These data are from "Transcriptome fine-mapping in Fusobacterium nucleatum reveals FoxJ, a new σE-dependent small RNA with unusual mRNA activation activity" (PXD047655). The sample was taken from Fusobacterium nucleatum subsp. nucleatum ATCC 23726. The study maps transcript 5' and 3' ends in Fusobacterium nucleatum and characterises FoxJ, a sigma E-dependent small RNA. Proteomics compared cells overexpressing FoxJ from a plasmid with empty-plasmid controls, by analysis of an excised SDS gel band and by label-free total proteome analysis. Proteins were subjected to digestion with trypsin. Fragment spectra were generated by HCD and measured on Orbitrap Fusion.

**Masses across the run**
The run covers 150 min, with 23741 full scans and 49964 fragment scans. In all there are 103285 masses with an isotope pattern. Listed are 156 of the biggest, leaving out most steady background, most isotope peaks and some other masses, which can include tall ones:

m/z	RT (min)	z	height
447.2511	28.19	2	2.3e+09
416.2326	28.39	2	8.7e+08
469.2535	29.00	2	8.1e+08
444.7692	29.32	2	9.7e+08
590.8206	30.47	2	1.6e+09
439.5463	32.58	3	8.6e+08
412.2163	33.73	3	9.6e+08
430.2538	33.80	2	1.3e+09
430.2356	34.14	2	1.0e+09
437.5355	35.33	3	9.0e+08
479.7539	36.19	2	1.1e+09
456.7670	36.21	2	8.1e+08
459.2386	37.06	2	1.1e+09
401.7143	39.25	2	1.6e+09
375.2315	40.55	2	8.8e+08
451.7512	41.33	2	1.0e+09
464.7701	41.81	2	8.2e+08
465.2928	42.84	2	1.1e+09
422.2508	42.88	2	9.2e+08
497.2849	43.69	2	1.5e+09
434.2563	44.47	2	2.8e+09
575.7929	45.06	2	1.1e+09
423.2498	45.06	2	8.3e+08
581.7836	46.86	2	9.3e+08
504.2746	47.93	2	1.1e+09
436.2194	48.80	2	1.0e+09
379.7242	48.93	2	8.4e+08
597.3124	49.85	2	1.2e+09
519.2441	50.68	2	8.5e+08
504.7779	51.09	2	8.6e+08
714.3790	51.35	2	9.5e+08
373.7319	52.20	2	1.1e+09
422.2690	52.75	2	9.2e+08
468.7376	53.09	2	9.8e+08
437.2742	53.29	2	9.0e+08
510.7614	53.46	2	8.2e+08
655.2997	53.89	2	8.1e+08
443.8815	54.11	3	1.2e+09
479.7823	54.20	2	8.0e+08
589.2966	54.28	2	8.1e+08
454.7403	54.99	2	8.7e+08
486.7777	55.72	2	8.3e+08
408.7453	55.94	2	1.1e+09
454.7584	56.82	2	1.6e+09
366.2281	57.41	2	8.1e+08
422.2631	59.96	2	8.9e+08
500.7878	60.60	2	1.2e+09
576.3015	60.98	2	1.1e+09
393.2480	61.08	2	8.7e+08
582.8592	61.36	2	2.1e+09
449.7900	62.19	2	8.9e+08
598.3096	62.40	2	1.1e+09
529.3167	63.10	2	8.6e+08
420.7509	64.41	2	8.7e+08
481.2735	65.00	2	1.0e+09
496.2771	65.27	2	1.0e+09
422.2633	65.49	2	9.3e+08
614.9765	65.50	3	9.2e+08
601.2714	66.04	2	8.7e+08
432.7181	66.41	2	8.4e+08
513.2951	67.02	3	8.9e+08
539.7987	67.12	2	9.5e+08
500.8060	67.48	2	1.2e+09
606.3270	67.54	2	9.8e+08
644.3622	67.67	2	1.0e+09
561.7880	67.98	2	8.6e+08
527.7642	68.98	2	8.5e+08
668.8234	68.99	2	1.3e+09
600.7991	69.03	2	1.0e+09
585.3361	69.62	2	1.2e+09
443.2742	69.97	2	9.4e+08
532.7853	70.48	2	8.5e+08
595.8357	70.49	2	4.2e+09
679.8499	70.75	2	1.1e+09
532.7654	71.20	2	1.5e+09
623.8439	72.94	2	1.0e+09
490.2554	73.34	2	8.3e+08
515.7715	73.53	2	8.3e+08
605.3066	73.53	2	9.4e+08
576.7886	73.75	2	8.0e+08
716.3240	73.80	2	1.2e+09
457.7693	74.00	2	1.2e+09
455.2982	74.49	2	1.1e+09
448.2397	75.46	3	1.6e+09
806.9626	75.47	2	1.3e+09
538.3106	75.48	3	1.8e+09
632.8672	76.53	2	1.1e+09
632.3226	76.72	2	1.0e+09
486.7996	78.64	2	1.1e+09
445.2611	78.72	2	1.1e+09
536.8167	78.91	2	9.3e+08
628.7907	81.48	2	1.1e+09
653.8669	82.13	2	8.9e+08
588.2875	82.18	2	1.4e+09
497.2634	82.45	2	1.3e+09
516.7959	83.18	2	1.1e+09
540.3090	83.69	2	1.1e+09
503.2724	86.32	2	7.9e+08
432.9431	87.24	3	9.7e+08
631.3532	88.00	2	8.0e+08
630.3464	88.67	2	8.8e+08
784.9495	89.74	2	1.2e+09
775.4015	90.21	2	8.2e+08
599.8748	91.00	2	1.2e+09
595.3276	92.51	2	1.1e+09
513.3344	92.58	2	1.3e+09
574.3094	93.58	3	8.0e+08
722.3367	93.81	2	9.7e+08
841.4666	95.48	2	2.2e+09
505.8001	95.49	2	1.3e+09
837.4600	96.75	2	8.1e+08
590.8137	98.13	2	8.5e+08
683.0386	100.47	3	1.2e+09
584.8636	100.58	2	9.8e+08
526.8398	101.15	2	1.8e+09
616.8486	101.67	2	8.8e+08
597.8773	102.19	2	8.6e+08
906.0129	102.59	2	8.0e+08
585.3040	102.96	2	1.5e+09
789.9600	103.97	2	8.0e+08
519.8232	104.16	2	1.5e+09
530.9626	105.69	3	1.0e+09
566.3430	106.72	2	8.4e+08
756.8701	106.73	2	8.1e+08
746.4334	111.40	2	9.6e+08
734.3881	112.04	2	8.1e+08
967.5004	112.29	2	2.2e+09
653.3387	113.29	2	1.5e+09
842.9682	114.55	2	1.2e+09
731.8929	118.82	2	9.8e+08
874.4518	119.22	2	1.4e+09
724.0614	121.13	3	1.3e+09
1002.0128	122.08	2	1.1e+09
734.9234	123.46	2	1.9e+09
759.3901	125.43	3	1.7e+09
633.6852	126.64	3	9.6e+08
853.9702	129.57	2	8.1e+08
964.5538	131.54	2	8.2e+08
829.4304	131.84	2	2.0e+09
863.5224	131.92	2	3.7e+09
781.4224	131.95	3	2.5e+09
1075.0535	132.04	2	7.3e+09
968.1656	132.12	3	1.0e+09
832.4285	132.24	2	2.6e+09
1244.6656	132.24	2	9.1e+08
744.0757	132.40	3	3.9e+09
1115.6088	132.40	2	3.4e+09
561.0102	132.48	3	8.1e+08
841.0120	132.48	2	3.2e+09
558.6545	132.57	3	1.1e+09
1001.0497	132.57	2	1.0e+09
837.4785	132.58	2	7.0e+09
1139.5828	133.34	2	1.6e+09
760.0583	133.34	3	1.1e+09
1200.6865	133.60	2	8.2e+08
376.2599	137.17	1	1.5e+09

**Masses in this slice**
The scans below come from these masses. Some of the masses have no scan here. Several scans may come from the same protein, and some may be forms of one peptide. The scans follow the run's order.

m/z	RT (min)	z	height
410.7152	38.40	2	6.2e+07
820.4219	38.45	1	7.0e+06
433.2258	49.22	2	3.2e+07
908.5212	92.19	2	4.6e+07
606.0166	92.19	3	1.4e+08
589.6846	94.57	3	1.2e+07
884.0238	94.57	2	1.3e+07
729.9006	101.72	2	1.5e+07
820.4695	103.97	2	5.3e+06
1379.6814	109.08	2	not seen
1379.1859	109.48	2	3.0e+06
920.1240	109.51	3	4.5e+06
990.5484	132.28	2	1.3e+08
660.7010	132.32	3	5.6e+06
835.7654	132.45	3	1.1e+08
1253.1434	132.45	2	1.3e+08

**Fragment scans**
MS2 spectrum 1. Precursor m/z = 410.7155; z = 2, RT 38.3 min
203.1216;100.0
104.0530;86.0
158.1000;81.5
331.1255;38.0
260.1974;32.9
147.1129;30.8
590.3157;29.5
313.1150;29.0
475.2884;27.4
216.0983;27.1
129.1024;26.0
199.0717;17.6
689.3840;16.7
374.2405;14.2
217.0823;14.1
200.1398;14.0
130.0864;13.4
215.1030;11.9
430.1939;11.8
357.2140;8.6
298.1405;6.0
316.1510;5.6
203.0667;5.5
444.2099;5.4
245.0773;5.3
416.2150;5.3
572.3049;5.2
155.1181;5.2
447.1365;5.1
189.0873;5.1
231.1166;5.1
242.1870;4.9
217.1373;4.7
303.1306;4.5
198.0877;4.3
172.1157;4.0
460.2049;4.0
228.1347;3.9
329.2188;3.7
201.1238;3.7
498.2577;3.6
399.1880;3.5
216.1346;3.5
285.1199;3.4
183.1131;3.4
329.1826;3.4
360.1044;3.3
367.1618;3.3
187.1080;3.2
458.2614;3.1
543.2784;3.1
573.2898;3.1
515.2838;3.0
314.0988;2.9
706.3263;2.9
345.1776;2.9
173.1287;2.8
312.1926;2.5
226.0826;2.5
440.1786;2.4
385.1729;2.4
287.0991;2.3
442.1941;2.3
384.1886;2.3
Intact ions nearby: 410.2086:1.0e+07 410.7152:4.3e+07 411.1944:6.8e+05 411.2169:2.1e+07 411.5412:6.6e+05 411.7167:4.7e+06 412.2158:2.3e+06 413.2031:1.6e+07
Fragment ions:
M immonium	104.0530
y1-H2O	129.1024
y1-NH3	130.0864
y1	147.1129
VD-CO internal	187.1080
DT-CO internal	189.0873
TN-H2O internal	198.0877
DT-H2O internal	199.0717
NI-CO internal	200.1398
a2	203.1216
VD internal	215.1030
TN internal	216.0983
DT internal	217.0823
NI internal	228.1347
b2	231.1166
y2-H2O	242.1870
y2	260.1974
VDT-H2O internal	298.1405
DTN-H2O internal	313.1150
VDT internal	316.1510
TNI internal	329.1826
DTN internal	331.1255
y3-NH3	357.2140
y3	374.2405
VDTN internal	430.1939
DTNI internal	444.2099
y4-NH3	458.2614
y4	475.2884
y5-H2O	572.3049
y5-NH3	573.2898
y5	590.3157
y6	689.3840
Best match: MVDTNIK (99%)
Source protein: Oxidoreductase, short chain dehydrogenase/reductase family protein (sdh2, D5RB91)

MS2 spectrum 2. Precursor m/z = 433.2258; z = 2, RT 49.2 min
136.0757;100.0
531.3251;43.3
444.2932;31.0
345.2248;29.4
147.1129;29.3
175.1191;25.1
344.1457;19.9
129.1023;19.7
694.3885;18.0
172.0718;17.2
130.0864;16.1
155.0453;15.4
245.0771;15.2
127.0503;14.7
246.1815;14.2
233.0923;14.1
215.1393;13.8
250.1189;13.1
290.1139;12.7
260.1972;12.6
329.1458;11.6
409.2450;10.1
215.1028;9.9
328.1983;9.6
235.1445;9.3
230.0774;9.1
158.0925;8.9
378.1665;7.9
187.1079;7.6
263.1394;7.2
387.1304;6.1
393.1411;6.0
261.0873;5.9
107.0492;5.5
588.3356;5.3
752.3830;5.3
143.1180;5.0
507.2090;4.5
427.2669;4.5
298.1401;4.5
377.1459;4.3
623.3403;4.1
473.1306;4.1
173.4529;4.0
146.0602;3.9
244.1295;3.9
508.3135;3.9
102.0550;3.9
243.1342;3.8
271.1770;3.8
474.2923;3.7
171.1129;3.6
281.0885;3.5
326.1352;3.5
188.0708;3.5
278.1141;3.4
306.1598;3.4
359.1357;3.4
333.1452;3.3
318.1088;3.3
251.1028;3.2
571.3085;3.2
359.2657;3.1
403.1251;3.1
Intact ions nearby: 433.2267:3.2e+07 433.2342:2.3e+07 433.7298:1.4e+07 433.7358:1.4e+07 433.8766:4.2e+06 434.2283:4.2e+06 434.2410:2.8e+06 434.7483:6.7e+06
Fragment ions:
y1-H2O	129.1023
y1-NH3	130.0864
Y immonium	136.0757
y1	147.1129
a2	250.1189
y2	260.1972
b2-NH3	261.0873
b2	278.1141
NDV internal	329.1458
y3	359.2657
YND internal	393.1411
y4	474.2923
y5-NH3	571.3085
y5	588.3356
Best match: NYNDVLK (99%)
Source protein: Oxidoreductase, short chain dehydrogenase/reductase family protein (sdh2, D5RB91)
Likely co-fragmented peptide: GNYSVGLR/2 at m/z 433.23, with b2 172.0718, y1 175.1191, y3 345.2248, y4 444.2932, y5 531.3251, y6 694.3885

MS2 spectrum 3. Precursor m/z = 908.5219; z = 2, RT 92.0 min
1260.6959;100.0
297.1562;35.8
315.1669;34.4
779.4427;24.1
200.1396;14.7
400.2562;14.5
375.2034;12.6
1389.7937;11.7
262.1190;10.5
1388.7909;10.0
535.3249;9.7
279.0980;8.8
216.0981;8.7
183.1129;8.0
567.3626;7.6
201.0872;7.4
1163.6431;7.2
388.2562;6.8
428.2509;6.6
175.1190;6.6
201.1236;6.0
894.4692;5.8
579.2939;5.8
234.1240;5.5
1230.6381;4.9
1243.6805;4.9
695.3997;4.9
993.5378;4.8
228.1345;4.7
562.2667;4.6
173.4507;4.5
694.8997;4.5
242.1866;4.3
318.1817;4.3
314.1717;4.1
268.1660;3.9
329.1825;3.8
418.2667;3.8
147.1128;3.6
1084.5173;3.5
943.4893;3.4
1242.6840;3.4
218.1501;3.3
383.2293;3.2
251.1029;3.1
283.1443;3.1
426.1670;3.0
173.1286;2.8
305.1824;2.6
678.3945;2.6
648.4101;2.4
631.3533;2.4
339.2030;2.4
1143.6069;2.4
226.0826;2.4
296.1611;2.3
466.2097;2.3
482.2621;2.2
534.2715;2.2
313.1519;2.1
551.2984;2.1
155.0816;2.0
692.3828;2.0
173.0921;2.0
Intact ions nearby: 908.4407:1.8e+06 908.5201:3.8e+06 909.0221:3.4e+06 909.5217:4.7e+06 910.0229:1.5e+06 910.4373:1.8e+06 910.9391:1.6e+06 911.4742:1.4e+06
Fragment ions:
PG internal	155.0816
a2	173.1286
y1	175.1190
b2-H2O	183.1129
NI-CO internal	200.1396
b2	201.1236
TN internal	216.0981
NI internal	228.1345
IK internal	242.1866
PGL internal	268.1660
b3-H2O	297.1562
b3	315.1669
TNI internal	329.1825
a4	400.2562
b4	428.2509
PGLVD internal	482.2621
y6	678.3945
y13 2+	694.8997
y13 2+ isotope	695.3997
y7	779.4427
y8	894.4692
y9	993.5378
y11	1163.6431
y12-H2O	1242.6840
y12-NH3	1243.6805
y12	1260.6959
y13	1388.7909
y13 isotope	1389.7937
Best match: VTNIKPGLVDTGFSLVR (99%)
Source protein: Oxidoreductase, short chain dehydrogenase/reductase family protein (sdh2, D5RB91)

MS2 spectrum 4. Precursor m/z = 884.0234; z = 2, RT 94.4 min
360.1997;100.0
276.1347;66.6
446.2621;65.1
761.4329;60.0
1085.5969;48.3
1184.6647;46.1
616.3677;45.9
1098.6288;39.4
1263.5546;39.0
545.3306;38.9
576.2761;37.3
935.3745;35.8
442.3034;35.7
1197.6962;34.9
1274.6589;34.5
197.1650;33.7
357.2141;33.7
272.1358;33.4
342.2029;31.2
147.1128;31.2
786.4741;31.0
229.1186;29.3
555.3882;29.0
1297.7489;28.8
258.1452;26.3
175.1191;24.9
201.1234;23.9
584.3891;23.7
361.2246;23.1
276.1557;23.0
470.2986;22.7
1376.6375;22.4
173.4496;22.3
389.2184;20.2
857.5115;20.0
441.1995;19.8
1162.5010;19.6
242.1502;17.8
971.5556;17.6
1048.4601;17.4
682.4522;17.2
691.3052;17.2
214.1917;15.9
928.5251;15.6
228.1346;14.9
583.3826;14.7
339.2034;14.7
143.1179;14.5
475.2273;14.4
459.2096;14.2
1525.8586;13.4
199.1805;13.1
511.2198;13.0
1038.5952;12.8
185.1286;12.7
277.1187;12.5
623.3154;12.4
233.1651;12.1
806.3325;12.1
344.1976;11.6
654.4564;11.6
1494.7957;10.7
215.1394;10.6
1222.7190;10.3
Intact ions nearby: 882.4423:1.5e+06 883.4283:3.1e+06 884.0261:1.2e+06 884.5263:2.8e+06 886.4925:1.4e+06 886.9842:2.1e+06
Fragment ions:
y1	147.1128
a2	214.1917
AVG internal	228.1346
AGL internal	242.1502
y2-H2O	258.1452
y2	276.1557
b3-H2O	339.2034
IDI internal	342.2029
b3	357.2141
a4	442.3034
y4	446.2621
b4	470.2986
y5	545.3306
a5	555.3882
b5	583.3826
y6	616.3677
a6	654.4564
b6	682.4522
y8	786.4741
y9	857.5115
y10	971.5556
b10	1038.5952
y11	1085.5969
y12	1184.6647
b12	1222.7190
y13	1297.7489
y15	1525.8586
Best match: KIDILVNNAGLAVGLEK (99%)
Source protein: Oxidoreductase, short chain dehydrogenase/reductase family protein (sdh2, D5RB91)

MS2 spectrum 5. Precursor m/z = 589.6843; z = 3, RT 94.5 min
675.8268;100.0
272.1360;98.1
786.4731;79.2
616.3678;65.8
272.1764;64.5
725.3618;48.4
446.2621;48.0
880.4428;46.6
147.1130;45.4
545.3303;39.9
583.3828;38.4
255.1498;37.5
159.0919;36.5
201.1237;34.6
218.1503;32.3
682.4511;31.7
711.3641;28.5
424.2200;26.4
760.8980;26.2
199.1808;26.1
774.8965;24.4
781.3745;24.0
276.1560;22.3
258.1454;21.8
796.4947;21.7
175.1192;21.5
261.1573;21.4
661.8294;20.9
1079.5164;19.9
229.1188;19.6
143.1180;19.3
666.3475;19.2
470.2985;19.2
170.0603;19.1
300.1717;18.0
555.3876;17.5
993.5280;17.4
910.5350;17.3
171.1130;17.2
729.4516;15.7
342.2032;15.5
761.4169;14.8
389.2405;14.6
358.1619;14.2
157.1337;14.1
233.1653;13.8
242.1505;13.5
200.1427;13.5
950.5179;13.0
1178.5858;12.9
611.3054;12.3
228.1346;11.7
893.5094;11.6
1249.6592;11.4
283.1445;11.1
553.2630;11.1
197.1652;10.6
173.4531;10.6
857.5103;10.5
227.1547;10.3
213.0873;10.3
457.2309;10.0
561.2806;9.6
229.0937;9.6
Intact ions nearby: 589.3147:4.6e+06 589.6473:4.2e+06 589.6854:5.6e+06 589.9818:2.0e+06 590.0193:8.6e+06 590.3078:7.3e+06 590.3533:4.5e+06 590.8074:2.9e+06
The same neutral mass as scan 4, in a different charge state and at about the same time. The peaks in common include that scan's b6, y1, y2, y4, y5, y6, y8 and y9.
Fragment ions:
y1	147.1130
AVG internal	228.1346
AGL internal	242.1505
y2-H2O	258.1454
y2	276.1560
y6-NH3 2+	300.1717
IDI internal	342.2032
y3	389.2405
y4	446.2621
b4	470.2985
y5	545.3303
a5	555.3876
b5	583.3828
y6	616.3678
b6	682.4511
y7	729.4516
y8	786.4731
b7	796.4947
y9	857.5103
b8-NH3	893.5094
b8	910.5350
Best match: KIDILVNNAGLAVGLEK (99%)
Source protein: Oxidoreductase, short chain dehydrogenase/reductase family protein (sdh2, D5RB91)
Likely co-fragmented peptide: WLVDLEYNK/2 at m/z 590.31, with y2 261.1573, y3 424.2200, y4 553.2630, y5 666.3475, y6 781.3745, y7 880.4428, y8 993.5280

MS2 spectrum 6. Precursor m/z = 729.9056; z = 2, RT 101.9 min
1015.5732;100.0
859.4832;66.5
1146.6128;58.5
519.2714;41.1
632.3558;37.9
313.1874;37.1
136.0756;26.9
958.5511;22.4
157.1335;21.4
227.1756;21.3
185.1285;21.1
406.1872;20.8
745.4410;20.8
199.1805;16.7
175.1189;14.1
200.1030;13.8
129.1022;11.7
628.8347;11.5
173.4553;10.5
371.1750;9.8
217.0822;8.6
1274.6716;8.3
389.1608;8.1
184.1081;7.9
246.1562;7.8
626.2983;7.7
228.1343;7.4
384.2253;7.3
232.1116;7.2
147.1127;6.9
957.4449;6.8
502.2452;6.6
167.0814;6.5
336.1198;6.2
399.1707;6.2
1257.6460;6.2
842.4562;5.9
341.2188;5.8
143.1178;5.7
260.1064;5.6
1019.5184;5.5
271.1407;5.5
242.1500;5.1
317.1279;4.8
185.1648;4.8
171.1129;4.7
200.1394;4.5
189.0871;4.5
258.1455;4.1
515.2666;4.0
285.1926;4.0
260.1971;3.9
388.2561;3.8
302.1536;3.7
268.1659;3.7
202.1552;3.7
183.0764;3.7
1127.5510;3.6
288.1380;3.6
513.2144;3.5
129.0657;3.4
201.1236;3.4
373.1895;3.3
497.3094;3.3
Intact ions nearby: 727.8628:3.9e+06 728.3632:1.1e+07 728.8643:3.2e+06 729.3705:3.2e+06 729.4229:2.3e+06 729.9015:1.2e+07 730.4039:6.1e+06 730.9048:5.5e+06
Fragment ions:
a2	157.1335
y1	175.1189
b2	185.1285
LI-CO internal	199.1805
AQ internal	200.1030
NL-CO internal	200.1394
LI internal	227.1756
NL internal	228.1343
QM-CO internal	232.1116
y2	246.1562
QM internal	260.1064
GVN internal	271.1407
a3	285.1926
MGV internal	288.1380
b3	313.1874
QMG internal	317.1279
NLI internal	341.2188
GVNL internal	384.2253
y3-NH3	389.1608
y3	406.1872
y4-NH3	502.2452
y4	519.2714
y5	632.3558
y6	745.4410
y7-NH3	842.4562
y7	859.4832
y8	958.5511
y9	1015.5732
y10	1146.6128
y11-NH3	1257.6460
y11	1274.6716
Best match: LAQMGVNLILC(cam)AR (90%)
Source protein: Oxidoreductase, short chain dehydrogenase/reductase family protein (sdh2, D5RB91)

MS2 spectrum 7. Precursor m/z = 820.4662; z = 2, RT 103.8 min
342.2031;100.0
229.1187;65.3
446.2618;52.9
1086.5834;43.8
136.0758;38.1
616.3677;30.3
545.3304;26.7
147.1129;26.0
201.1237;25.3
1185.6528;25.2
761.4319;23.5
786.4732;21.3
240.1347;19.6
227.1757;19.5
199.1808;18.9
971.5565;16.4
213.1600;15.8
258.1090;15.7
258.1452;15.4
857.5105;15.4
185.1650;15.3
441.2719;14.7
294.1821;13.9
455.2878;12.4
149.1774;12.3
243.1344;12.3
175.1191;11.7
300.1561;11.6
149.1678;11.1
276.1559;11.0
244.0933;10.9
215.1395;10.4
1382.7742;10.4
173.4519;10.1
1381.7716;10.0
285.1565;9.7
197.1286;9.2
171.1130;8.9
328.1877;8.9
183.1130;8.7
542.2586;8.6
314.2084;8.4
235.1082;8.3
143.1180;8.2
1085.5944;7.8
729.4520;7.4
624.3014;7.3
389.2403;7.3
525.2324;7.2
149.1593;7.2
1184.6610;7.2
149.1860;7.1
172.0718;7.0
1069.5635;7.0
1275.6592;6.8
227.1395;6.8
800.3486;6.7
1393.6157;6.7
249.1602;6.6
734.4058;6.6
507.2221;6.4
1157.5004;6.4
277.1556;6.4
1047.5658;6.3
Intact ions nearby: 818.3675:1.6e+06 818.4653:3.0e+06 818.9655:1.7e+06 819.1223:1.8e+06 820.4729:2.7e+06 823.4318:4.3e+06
Relative to scan 5, this peptide measures about 127.11 Da lighter. Shared peaks include that scan's y2, y3, y4, y5, y6, y7, y8 and y9.
Fragment ions:
GL-CO internal	143.1180
y1	147.1129
GL internal	171.1130
LV-CO internal	185.1650
IL-CO internal	199.1808
a2	201.1237
LV internal	213.1600
LE-CO internal	215.1395
IL internal	227.1757
b2	229.1187
LE internal	243.1344
y2-H2O	258.1452
y2	276.1559
GLE internal	300.1561
a3	314.2084
LVN(deam) internal	328.1877
b3	342.2031
y3	389.2403
DILV internal	441.2719
y4	446.2618
b4	455.2878
y5	545.3304
y6	616.3677
y7	729.4520
y8	786.4732
y9	857.5105
y10	971.5565
y11-NH3	1069.5635
y11	1086.5834
y12	1185.6528
Best match: IDILVN(deam)NAGLAVGLEK (95%)
Source protein: Oxidoreductase, short chain dehydrogenase/reductase family protein (sdh2, D5RB91)

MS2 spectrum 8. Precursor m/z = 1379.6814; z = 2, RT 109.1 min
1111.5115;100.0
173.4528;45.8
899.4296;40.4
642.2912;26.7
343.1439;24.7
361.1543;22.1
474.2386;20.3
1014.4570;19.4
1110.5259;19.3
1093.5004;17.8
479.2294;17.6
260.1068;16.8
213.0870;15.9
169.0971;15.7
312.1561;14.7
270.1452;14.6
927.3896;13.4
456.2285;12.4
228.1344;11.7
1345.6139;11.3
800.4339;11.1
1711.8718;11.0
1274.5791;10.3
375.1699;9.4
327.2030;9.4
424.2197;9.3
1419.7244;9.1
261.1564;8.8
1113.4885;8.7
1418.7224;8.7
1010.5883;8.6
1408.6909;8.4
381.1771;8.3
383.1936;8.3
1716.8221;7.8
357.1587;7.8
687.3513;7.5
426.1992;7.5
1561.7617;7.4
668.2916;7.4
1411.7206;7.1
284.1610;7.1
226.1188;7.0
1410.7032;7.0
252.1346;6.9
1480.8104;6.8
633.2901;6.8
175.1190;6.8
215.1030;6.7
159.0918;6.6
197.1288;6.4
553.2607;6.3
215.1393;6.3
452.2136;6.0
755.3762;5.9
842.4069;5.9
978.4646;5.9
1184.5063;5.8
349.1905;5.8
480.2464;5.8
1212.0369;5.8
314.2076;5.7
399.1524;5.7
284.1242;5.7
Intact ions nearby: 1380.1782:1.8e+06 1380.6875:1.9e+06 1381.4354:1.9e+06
Fragment ions:
TI-H2O internal	197.1288
PN(deam) internal	213.0870
TI internal	215.1393
NI internal	228.1344
b2	260.1068
TIV internal	314.2076
IVN internal	327.2030
b3-H2O	343.1439
C(cam)TI-H2O internal	357.1587
b3	361.1543
C(cam)TI internal	375.1699
b4-H2O	456.2285
b4	474.2386
y4	479.2294
PN(deam)GSIY internal	633.2901
y5	642.2912
b6	687.3513
y6	755.3762
b7	800.4339
y7	842.4069
y8	899.4296
y9	1014.4570
y10-H2O	1093.5004
y10	1111.5115
y11	1274.5791
y12	1345.6139
Best match: VC(cam)TIVNIGSVAGEIAYPN(deam)GSIYC(cam)ATK (99%)
Source protein: Oxidoreductase, short chain dehydrogenase/reductase family protein (sdh2, D5RB91)

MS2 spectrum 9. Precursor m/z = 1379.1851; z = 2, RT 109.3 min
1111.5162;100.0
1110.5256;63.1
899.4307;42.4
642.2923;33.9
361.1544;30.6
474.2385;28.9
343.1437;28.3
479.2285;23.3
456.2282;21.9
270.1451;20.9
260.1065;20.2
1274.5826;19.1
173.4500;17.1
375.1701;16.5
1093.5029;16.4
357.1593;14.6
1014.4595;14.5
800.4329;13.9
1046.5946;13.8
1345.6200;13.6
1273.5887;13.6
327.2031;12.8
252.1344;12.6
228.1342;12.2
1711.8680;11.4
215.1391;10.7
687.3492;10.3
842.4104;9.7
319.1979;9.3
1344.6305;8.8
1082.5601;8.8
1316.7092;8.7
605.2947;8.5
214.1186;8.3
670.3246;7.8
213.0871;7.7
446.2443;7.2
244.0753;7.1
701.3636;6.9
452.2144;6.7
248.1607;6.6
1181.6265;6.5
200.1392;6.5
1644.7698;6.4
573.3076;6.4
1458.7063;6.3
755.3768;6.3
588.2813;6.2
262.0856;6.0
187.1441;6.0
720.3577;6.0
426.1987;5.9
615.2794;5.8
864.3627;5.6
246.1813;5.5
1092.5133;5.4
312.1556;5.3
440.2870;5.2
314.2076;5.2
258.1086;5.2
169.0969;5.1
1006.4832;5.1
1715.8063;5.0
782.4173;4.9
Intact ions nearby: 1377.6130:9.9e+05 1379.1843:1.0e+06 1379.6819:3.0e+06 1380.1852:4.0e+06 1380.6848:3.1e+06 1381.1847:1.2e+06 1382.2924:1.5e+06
Compared with scan 8, the neutral mass is about 0.99 Da lighter. Shared peaks include that scan's b4, b6, b7, y4, y5, y6, y7 and y8. Shifted by that mass: that scan's y10 to 1110.5256, y11 to 1273.5887, y12 to 1344.6305.
Fragment ions:
TI-CO internal	187.1441
NI-CO internal	200.1392
VN internal	214.1186
TI internal	215.1391
NI internal	228.1342
C(cam)T-H2O internal	244.0753
y2	248.1607
AGE internal	258.1086
b2	260.1065
C(cam)T internal	262.0856
TIV internal	314.2076
y3	319.1979
IVN internal	327.2031
b3-H2O	343.1437
C(cam)TI-H2O internal	357.1593
b3	361.1544
C(cam)TI internal	375.1701
IVNI internal	440.2870
a4	446.2443
b4-H2O	456.2282
b4	474.2385
y4	479.2285
b5	573.3076
y5	642.2923
b6-NH3	670.3246
b6	687.3492
y13-H2O 2+	720.3577
y6	755.3768
b7-H2O	782.4173
b7	800.4329
y7	842.4104
y8	899.4307
y10-H2O	1092.5133
y10-NH3	1093.5029
y10	1110.5256
y11	1273.5887
y11 isotope	1274.5826
y12	1344.6305
Best match: VC(cam)TIVNIGSVAGEIAYPNGSIYC(cam)ATK (99%)
Source protein: Oxidoreductase, short chain dehydrogenase/reductase family protein (sdh2, D5RB91)

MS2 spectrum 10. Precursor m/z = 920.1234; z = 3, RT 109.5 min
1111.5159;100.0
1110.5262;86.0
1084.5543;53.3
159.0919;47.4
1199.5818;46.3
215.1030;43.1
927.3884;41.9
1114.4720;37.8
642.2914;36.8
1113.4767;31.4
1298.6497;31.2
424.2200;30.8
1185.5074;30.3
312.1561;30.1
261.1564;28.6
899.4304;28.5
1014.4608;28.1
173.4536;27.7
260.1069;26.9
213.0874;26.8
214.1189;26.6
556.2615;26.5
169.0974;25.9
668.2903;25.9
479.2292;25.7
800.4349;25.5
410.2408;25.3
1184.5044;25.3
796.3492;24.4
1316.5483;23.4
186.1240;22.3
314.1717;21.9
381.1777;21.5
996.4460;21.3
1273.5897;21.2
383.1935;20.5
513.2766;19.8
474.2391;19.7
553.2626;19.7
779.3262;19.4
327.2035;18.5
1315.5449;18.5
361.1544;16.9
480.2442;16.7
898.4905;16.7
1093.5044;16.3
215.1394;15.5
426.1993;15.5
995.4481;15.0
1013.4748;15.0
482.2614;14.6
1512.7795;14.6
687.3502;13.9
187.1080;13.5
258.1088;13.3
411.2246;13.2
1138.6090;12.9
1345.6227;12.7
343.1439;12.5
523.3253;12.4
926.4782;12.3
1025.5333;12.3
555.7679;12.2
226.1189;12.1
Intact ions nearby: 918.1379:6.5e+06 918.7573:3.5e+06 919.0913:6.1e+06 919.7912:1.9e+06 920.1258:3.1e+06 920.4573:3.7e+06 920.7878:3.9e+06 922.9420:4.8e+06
Fragment ions:
AGE internal	258.1088
b2	260.1069
EIA internal	314.1717
IVN internal	327.2035
b3-H2O	343.1439
b3	361.1544
b4	474.2391
y4	479.2292
y10 2+	555.7679
y5	642.2914
b6	687.3502
b7	800.4349
y8	899.4304
b9-H2O	926.4782
y9-NH3	996.4460
y9	1013.4748
y10-NH3	1093.5044
y10	1110.5262
y11	1273.5897
Best match: VC(cam)TIVNIGSVAGEIAYPNGSIYC(cam)ATK as its M+1 isotope (60%); else something unlisted (40%)
Source protein: Oxidoreductase, short chain dehydrogenase/reductase family protein (sdh2, D5RB91), if the peptide is right

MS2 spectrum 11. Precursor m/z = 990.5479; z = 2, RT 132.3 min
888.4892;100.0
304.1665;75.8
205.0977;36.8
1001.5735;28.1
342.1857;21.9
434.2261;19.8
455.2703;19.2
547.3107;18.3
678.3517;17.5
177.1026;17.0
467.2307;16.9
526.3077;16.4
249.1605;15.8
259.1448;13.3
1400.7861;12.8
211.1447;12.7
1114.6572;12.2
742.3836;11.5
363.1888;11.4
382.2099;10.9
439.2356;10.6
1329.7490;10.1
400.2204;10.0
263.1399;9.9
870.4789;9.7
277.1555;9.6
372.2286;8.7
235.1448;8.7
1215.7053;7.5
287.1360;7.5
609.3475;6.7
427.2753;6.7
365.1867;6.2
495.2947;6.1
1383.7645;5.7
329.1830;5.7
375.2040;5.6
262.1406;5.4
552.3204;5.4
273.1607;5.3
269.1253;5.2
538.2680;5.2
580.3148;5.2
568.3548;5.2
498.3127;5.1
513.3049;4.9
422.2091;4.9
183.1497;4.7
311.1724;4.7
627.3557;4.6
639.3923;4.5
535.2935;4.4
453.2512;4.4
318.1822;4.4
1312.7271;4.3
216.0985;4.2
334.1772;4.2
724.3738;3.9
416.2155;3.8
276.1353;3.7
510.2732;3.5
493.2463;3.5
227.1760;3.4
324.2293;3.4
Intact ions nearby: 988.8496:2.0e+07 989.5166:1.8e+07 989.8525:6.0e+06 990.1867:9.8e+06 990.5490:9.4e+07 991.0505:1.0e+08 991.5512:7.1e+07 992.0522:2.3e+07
Fragment ions:
a2	177.1026
IP-CO internal	183.1497
b2	205.0977
IP internal	211.1447
NT internal	216.0985
II internal	227.1760
VY-CO internal	235.1448
YI-CO internal	249.1605
y2	262.1406
VY internal	263.1399
ANT-H2O internal	269.1253
YI internal	277.1555
ANT internal	287.1360
b3	304.1665
NTI-H2O internal	311.1724
IIP internal	324.2293
NTI internal	329.1830
PLM internal	342.1857
y3	363.1888
IANT internal	400.2204
y4-H2O	416.2155
y4	434.2261
a4	439.2356
IPLM internal	455.2703
b4	467.2307
PLMLA internal	526.3077
y5	547.3107
a5	552.3204
b5	580.3148
PLMLAT internal	627.3557
y6	678.3517
y8-H2O	870.4789
y8	888.4892
y9	1001.5735
y10	1114.6572
y11	1215.7053
y12-NH3	1312.7271
y12	1329.7490
y13-NH3	1383.7645
y13	1400.7861
Best match: GFVYIANTIIPLMLATDK (99%)
Source protein: Oxidoreductase, short chain dehydrogenase/reductase family protein (sdh2, D5RB91)

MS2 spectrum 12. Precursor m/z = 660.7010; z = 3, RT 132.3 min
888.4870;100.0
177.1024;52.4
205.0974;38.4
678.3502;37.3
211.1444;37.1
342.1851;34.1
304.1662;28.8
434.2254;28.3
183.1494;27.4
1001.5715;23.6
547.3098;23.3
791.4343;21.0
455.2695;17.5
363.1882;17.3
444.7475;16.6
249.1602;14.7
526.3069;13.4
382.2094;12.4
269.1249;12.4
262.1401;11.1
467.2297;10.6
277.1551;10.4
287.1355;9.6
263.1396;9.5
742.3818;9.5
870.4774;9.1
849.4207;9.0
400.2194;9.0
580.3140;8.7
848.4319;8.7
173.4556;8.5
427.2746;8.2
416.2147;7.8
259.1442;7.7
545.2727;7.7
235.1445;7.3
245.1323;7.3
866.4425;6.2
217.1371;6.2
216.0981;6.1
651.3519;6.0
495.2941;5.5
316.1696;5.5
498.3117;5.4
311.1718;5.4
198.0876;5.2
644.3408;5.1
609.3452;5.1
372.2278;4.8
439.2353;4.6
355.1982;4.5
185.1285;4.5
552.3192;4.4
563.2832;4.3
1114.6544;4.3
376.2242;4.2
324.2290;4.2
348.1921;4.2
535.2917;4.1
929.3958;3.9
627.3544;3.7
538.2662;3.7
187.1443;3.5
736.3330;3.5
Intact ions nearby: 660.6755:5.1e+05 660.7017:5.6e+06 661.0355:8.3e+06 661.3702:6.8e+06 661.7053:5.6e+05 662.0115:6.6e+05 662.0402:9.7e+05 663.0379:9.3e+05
Same neutral mass as scan 11, in a different charge state and at about the same time. Recurring here: scan 11's y2, y3, y4, y5, y6, y8, y9 and y10.
Fragment ions:
a2	177.1024
IP-CO internal	183.1494
IA internal	185.1285
NT-H2O internal	198.0876
b2	205.0974
IP internal	211.1444
NT internal	216.0981
LM-CO internal	217.1371
VY-CO internal	235.1445
LM internal	245.1323
YI-CO internal	249.1602
y2	262.1401
VY internal	263.1396
ANT-H2O internal	269.1249
YI internal	277.1551
ANT internal	287.1355
b3	304.1662
MLA internal	316.1696
IIP internal	324.2290
PLM internal	342.1851
YIA internal	348.1921
y3	363.1882
VYI internal	376.2242
IANT internal	400.2194
y4-H2O	416.2147
y4	434.2254
a4	439.2353
y8 2+	444.7475
IPLM internal	455.2695
b4	467.2297
PLMLA internal	526.3069
y5	547.3098
a5	552.3192
b5	580.3140
PLMLAT internal	627.3544
b6	651.3519
y6	678.3502
y7	791.4343
b8-H2O	848.4319
b8-NH3	849.4207
b8	866.4425
y8-H2O	870.4774
y8	888.4870
y9	1001.5715
y10	1114.6544
Best match: GFVYIANTIIPLMLATDK (99%)
Source protein: Oxidoreductase, short chain dehydrogenase/reductase family protein (sdh2, D5RB91)

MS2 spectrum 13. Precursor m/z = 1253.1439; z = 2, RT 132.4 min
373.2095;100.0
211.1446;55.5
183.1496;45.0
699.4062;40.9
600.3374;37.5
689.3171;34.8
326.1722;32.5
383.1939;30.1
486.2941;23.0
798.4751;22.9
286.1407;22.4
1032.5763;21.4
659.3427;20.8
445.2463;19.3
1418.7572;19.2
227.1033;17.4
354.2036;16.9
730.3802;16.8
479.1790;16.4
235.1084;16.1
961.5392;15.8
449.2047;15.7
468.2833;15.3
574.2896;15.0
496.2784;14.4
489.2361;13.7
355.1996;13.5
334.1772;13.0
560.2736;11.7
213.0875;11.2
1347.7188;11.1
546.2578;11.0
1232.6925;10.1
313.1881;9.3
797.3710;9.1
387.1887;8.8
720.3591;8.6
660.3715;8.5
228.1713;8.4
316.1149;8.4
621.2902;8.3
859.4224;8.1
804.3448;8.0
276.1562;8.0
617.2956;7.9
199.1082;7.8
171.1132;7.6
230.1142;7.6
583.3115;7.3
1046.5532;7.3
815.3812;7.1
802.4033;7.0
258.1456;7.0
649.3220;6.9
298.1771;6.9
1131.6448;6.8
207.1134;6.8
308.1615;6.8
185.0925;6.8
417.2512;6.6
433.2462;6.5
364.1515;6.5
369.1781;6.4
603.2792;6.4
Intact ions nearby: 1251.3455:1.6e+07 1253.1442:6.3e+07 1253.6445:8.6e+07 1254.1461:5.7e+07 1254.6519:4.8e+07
Fragment ions:
b2	171.1132
PL-CO internal	183.1496
DP-CO internal	185.0925
PE-CO internal	199.1082
YA-CO internal	207.1134
PL internal	211.1446
DP internal	213.0875
PE internal	227.1033
YA internal	235.1084
a3	258.1456
y2	276.1562
b3	286.1407
VVN internal	313.1881
AED internal	316.1149
IDP internal	326.1722
VAY internal	334.1772
y3-H2O	355.1996
YAE internal	364.1515
y3	373.2095
b4	383.1939
ADTV internal	387.1887
VAYV internal	433.2462
PLYA internal	445.2463
y4-H2O	468.2833
YAED internal	479.1790
y4	486.2941
DPLY internal	489.2361
b5	496.2784
PLYAE internal	574.2896
y5-NH3	583.3115
y5	600.3374
b6	659.3427
PLYAED internal	689.3171
y6	699.4062
b7	730.3802
y7	798.4751
b8	859.4224
y8	961.5392
y9	1032.5763
y10	1131.6448
y11	1232.6925
y12	1347.7188
y13	1418.7572
Best match: GIDPLYAEDIADTVAYVVNLPEK (99%)
Source protein: Oxidoreductase, short chain dehydrogenase/reductase family protein (sdh2, D5RB91)

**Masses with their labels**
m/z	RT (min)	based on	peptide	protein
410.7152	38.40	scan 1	MVDTNIK	sdh2
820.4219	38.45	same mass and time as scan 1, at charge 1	MVDTNIK	sdh2
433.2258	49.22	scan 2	NYNDVLK	sdh2
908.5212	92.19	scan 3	VTNIKPGLVDTGFSLVR	sdh2
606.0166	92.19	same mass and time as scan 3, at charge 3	VTNIKPGLVDTGFSLVR	sdh2
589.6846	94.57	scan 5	KIDILVNNAGLAVGLEK	sdh2
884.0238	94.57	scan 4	KIDILVNNAGLAVGLEK	sdh2
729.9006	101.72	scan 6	LAQMGVNLILC(cam)AR	sdh2
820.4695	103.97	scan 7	IDILVN(deam)NAGLAVGLEK	sdh2
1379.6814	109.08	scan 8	VC(cam)TIVNIGSVAGEIAYPN(deam)GSIYC(cam)ATK	sdh2
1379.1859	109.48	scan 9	VC(cam)TIVNIGSVAGEIAYPNGSIYC(cam)ATK	sdh2
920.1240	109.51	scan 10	VC(cam)TIVNIGSVAGEIAYPNGSIYC(cam)ATK as its M+1 isotope (uncertain)	sdh2, if the peptide is right
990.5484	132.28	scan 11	GFVYIANTIIPLMLATDK	sdh2
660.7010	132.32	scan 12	GFVYIANTIIPLMLATDK	sdh2
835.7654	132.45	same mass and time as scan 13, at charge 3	GIDPLYAEDIADTVAYVVNLPEK	sdh2
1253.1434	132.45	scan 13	GIDPLYAEDIADTVAYVVNLPEK	sdh2

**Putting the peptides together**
- Scans 1, 2, 3, 4, 5, 6, 7, 8, 9, 11, 12 and 13: 9 peptides of Oxidoreductase, short chain dehydrogenase/reductase family protein (sdh2, D5RB91). These scans cover residues 28-40, 69-75, 86-102, 114-164, 185-201 and 215-237 of its 260 residues. Scan 10 may belong here too.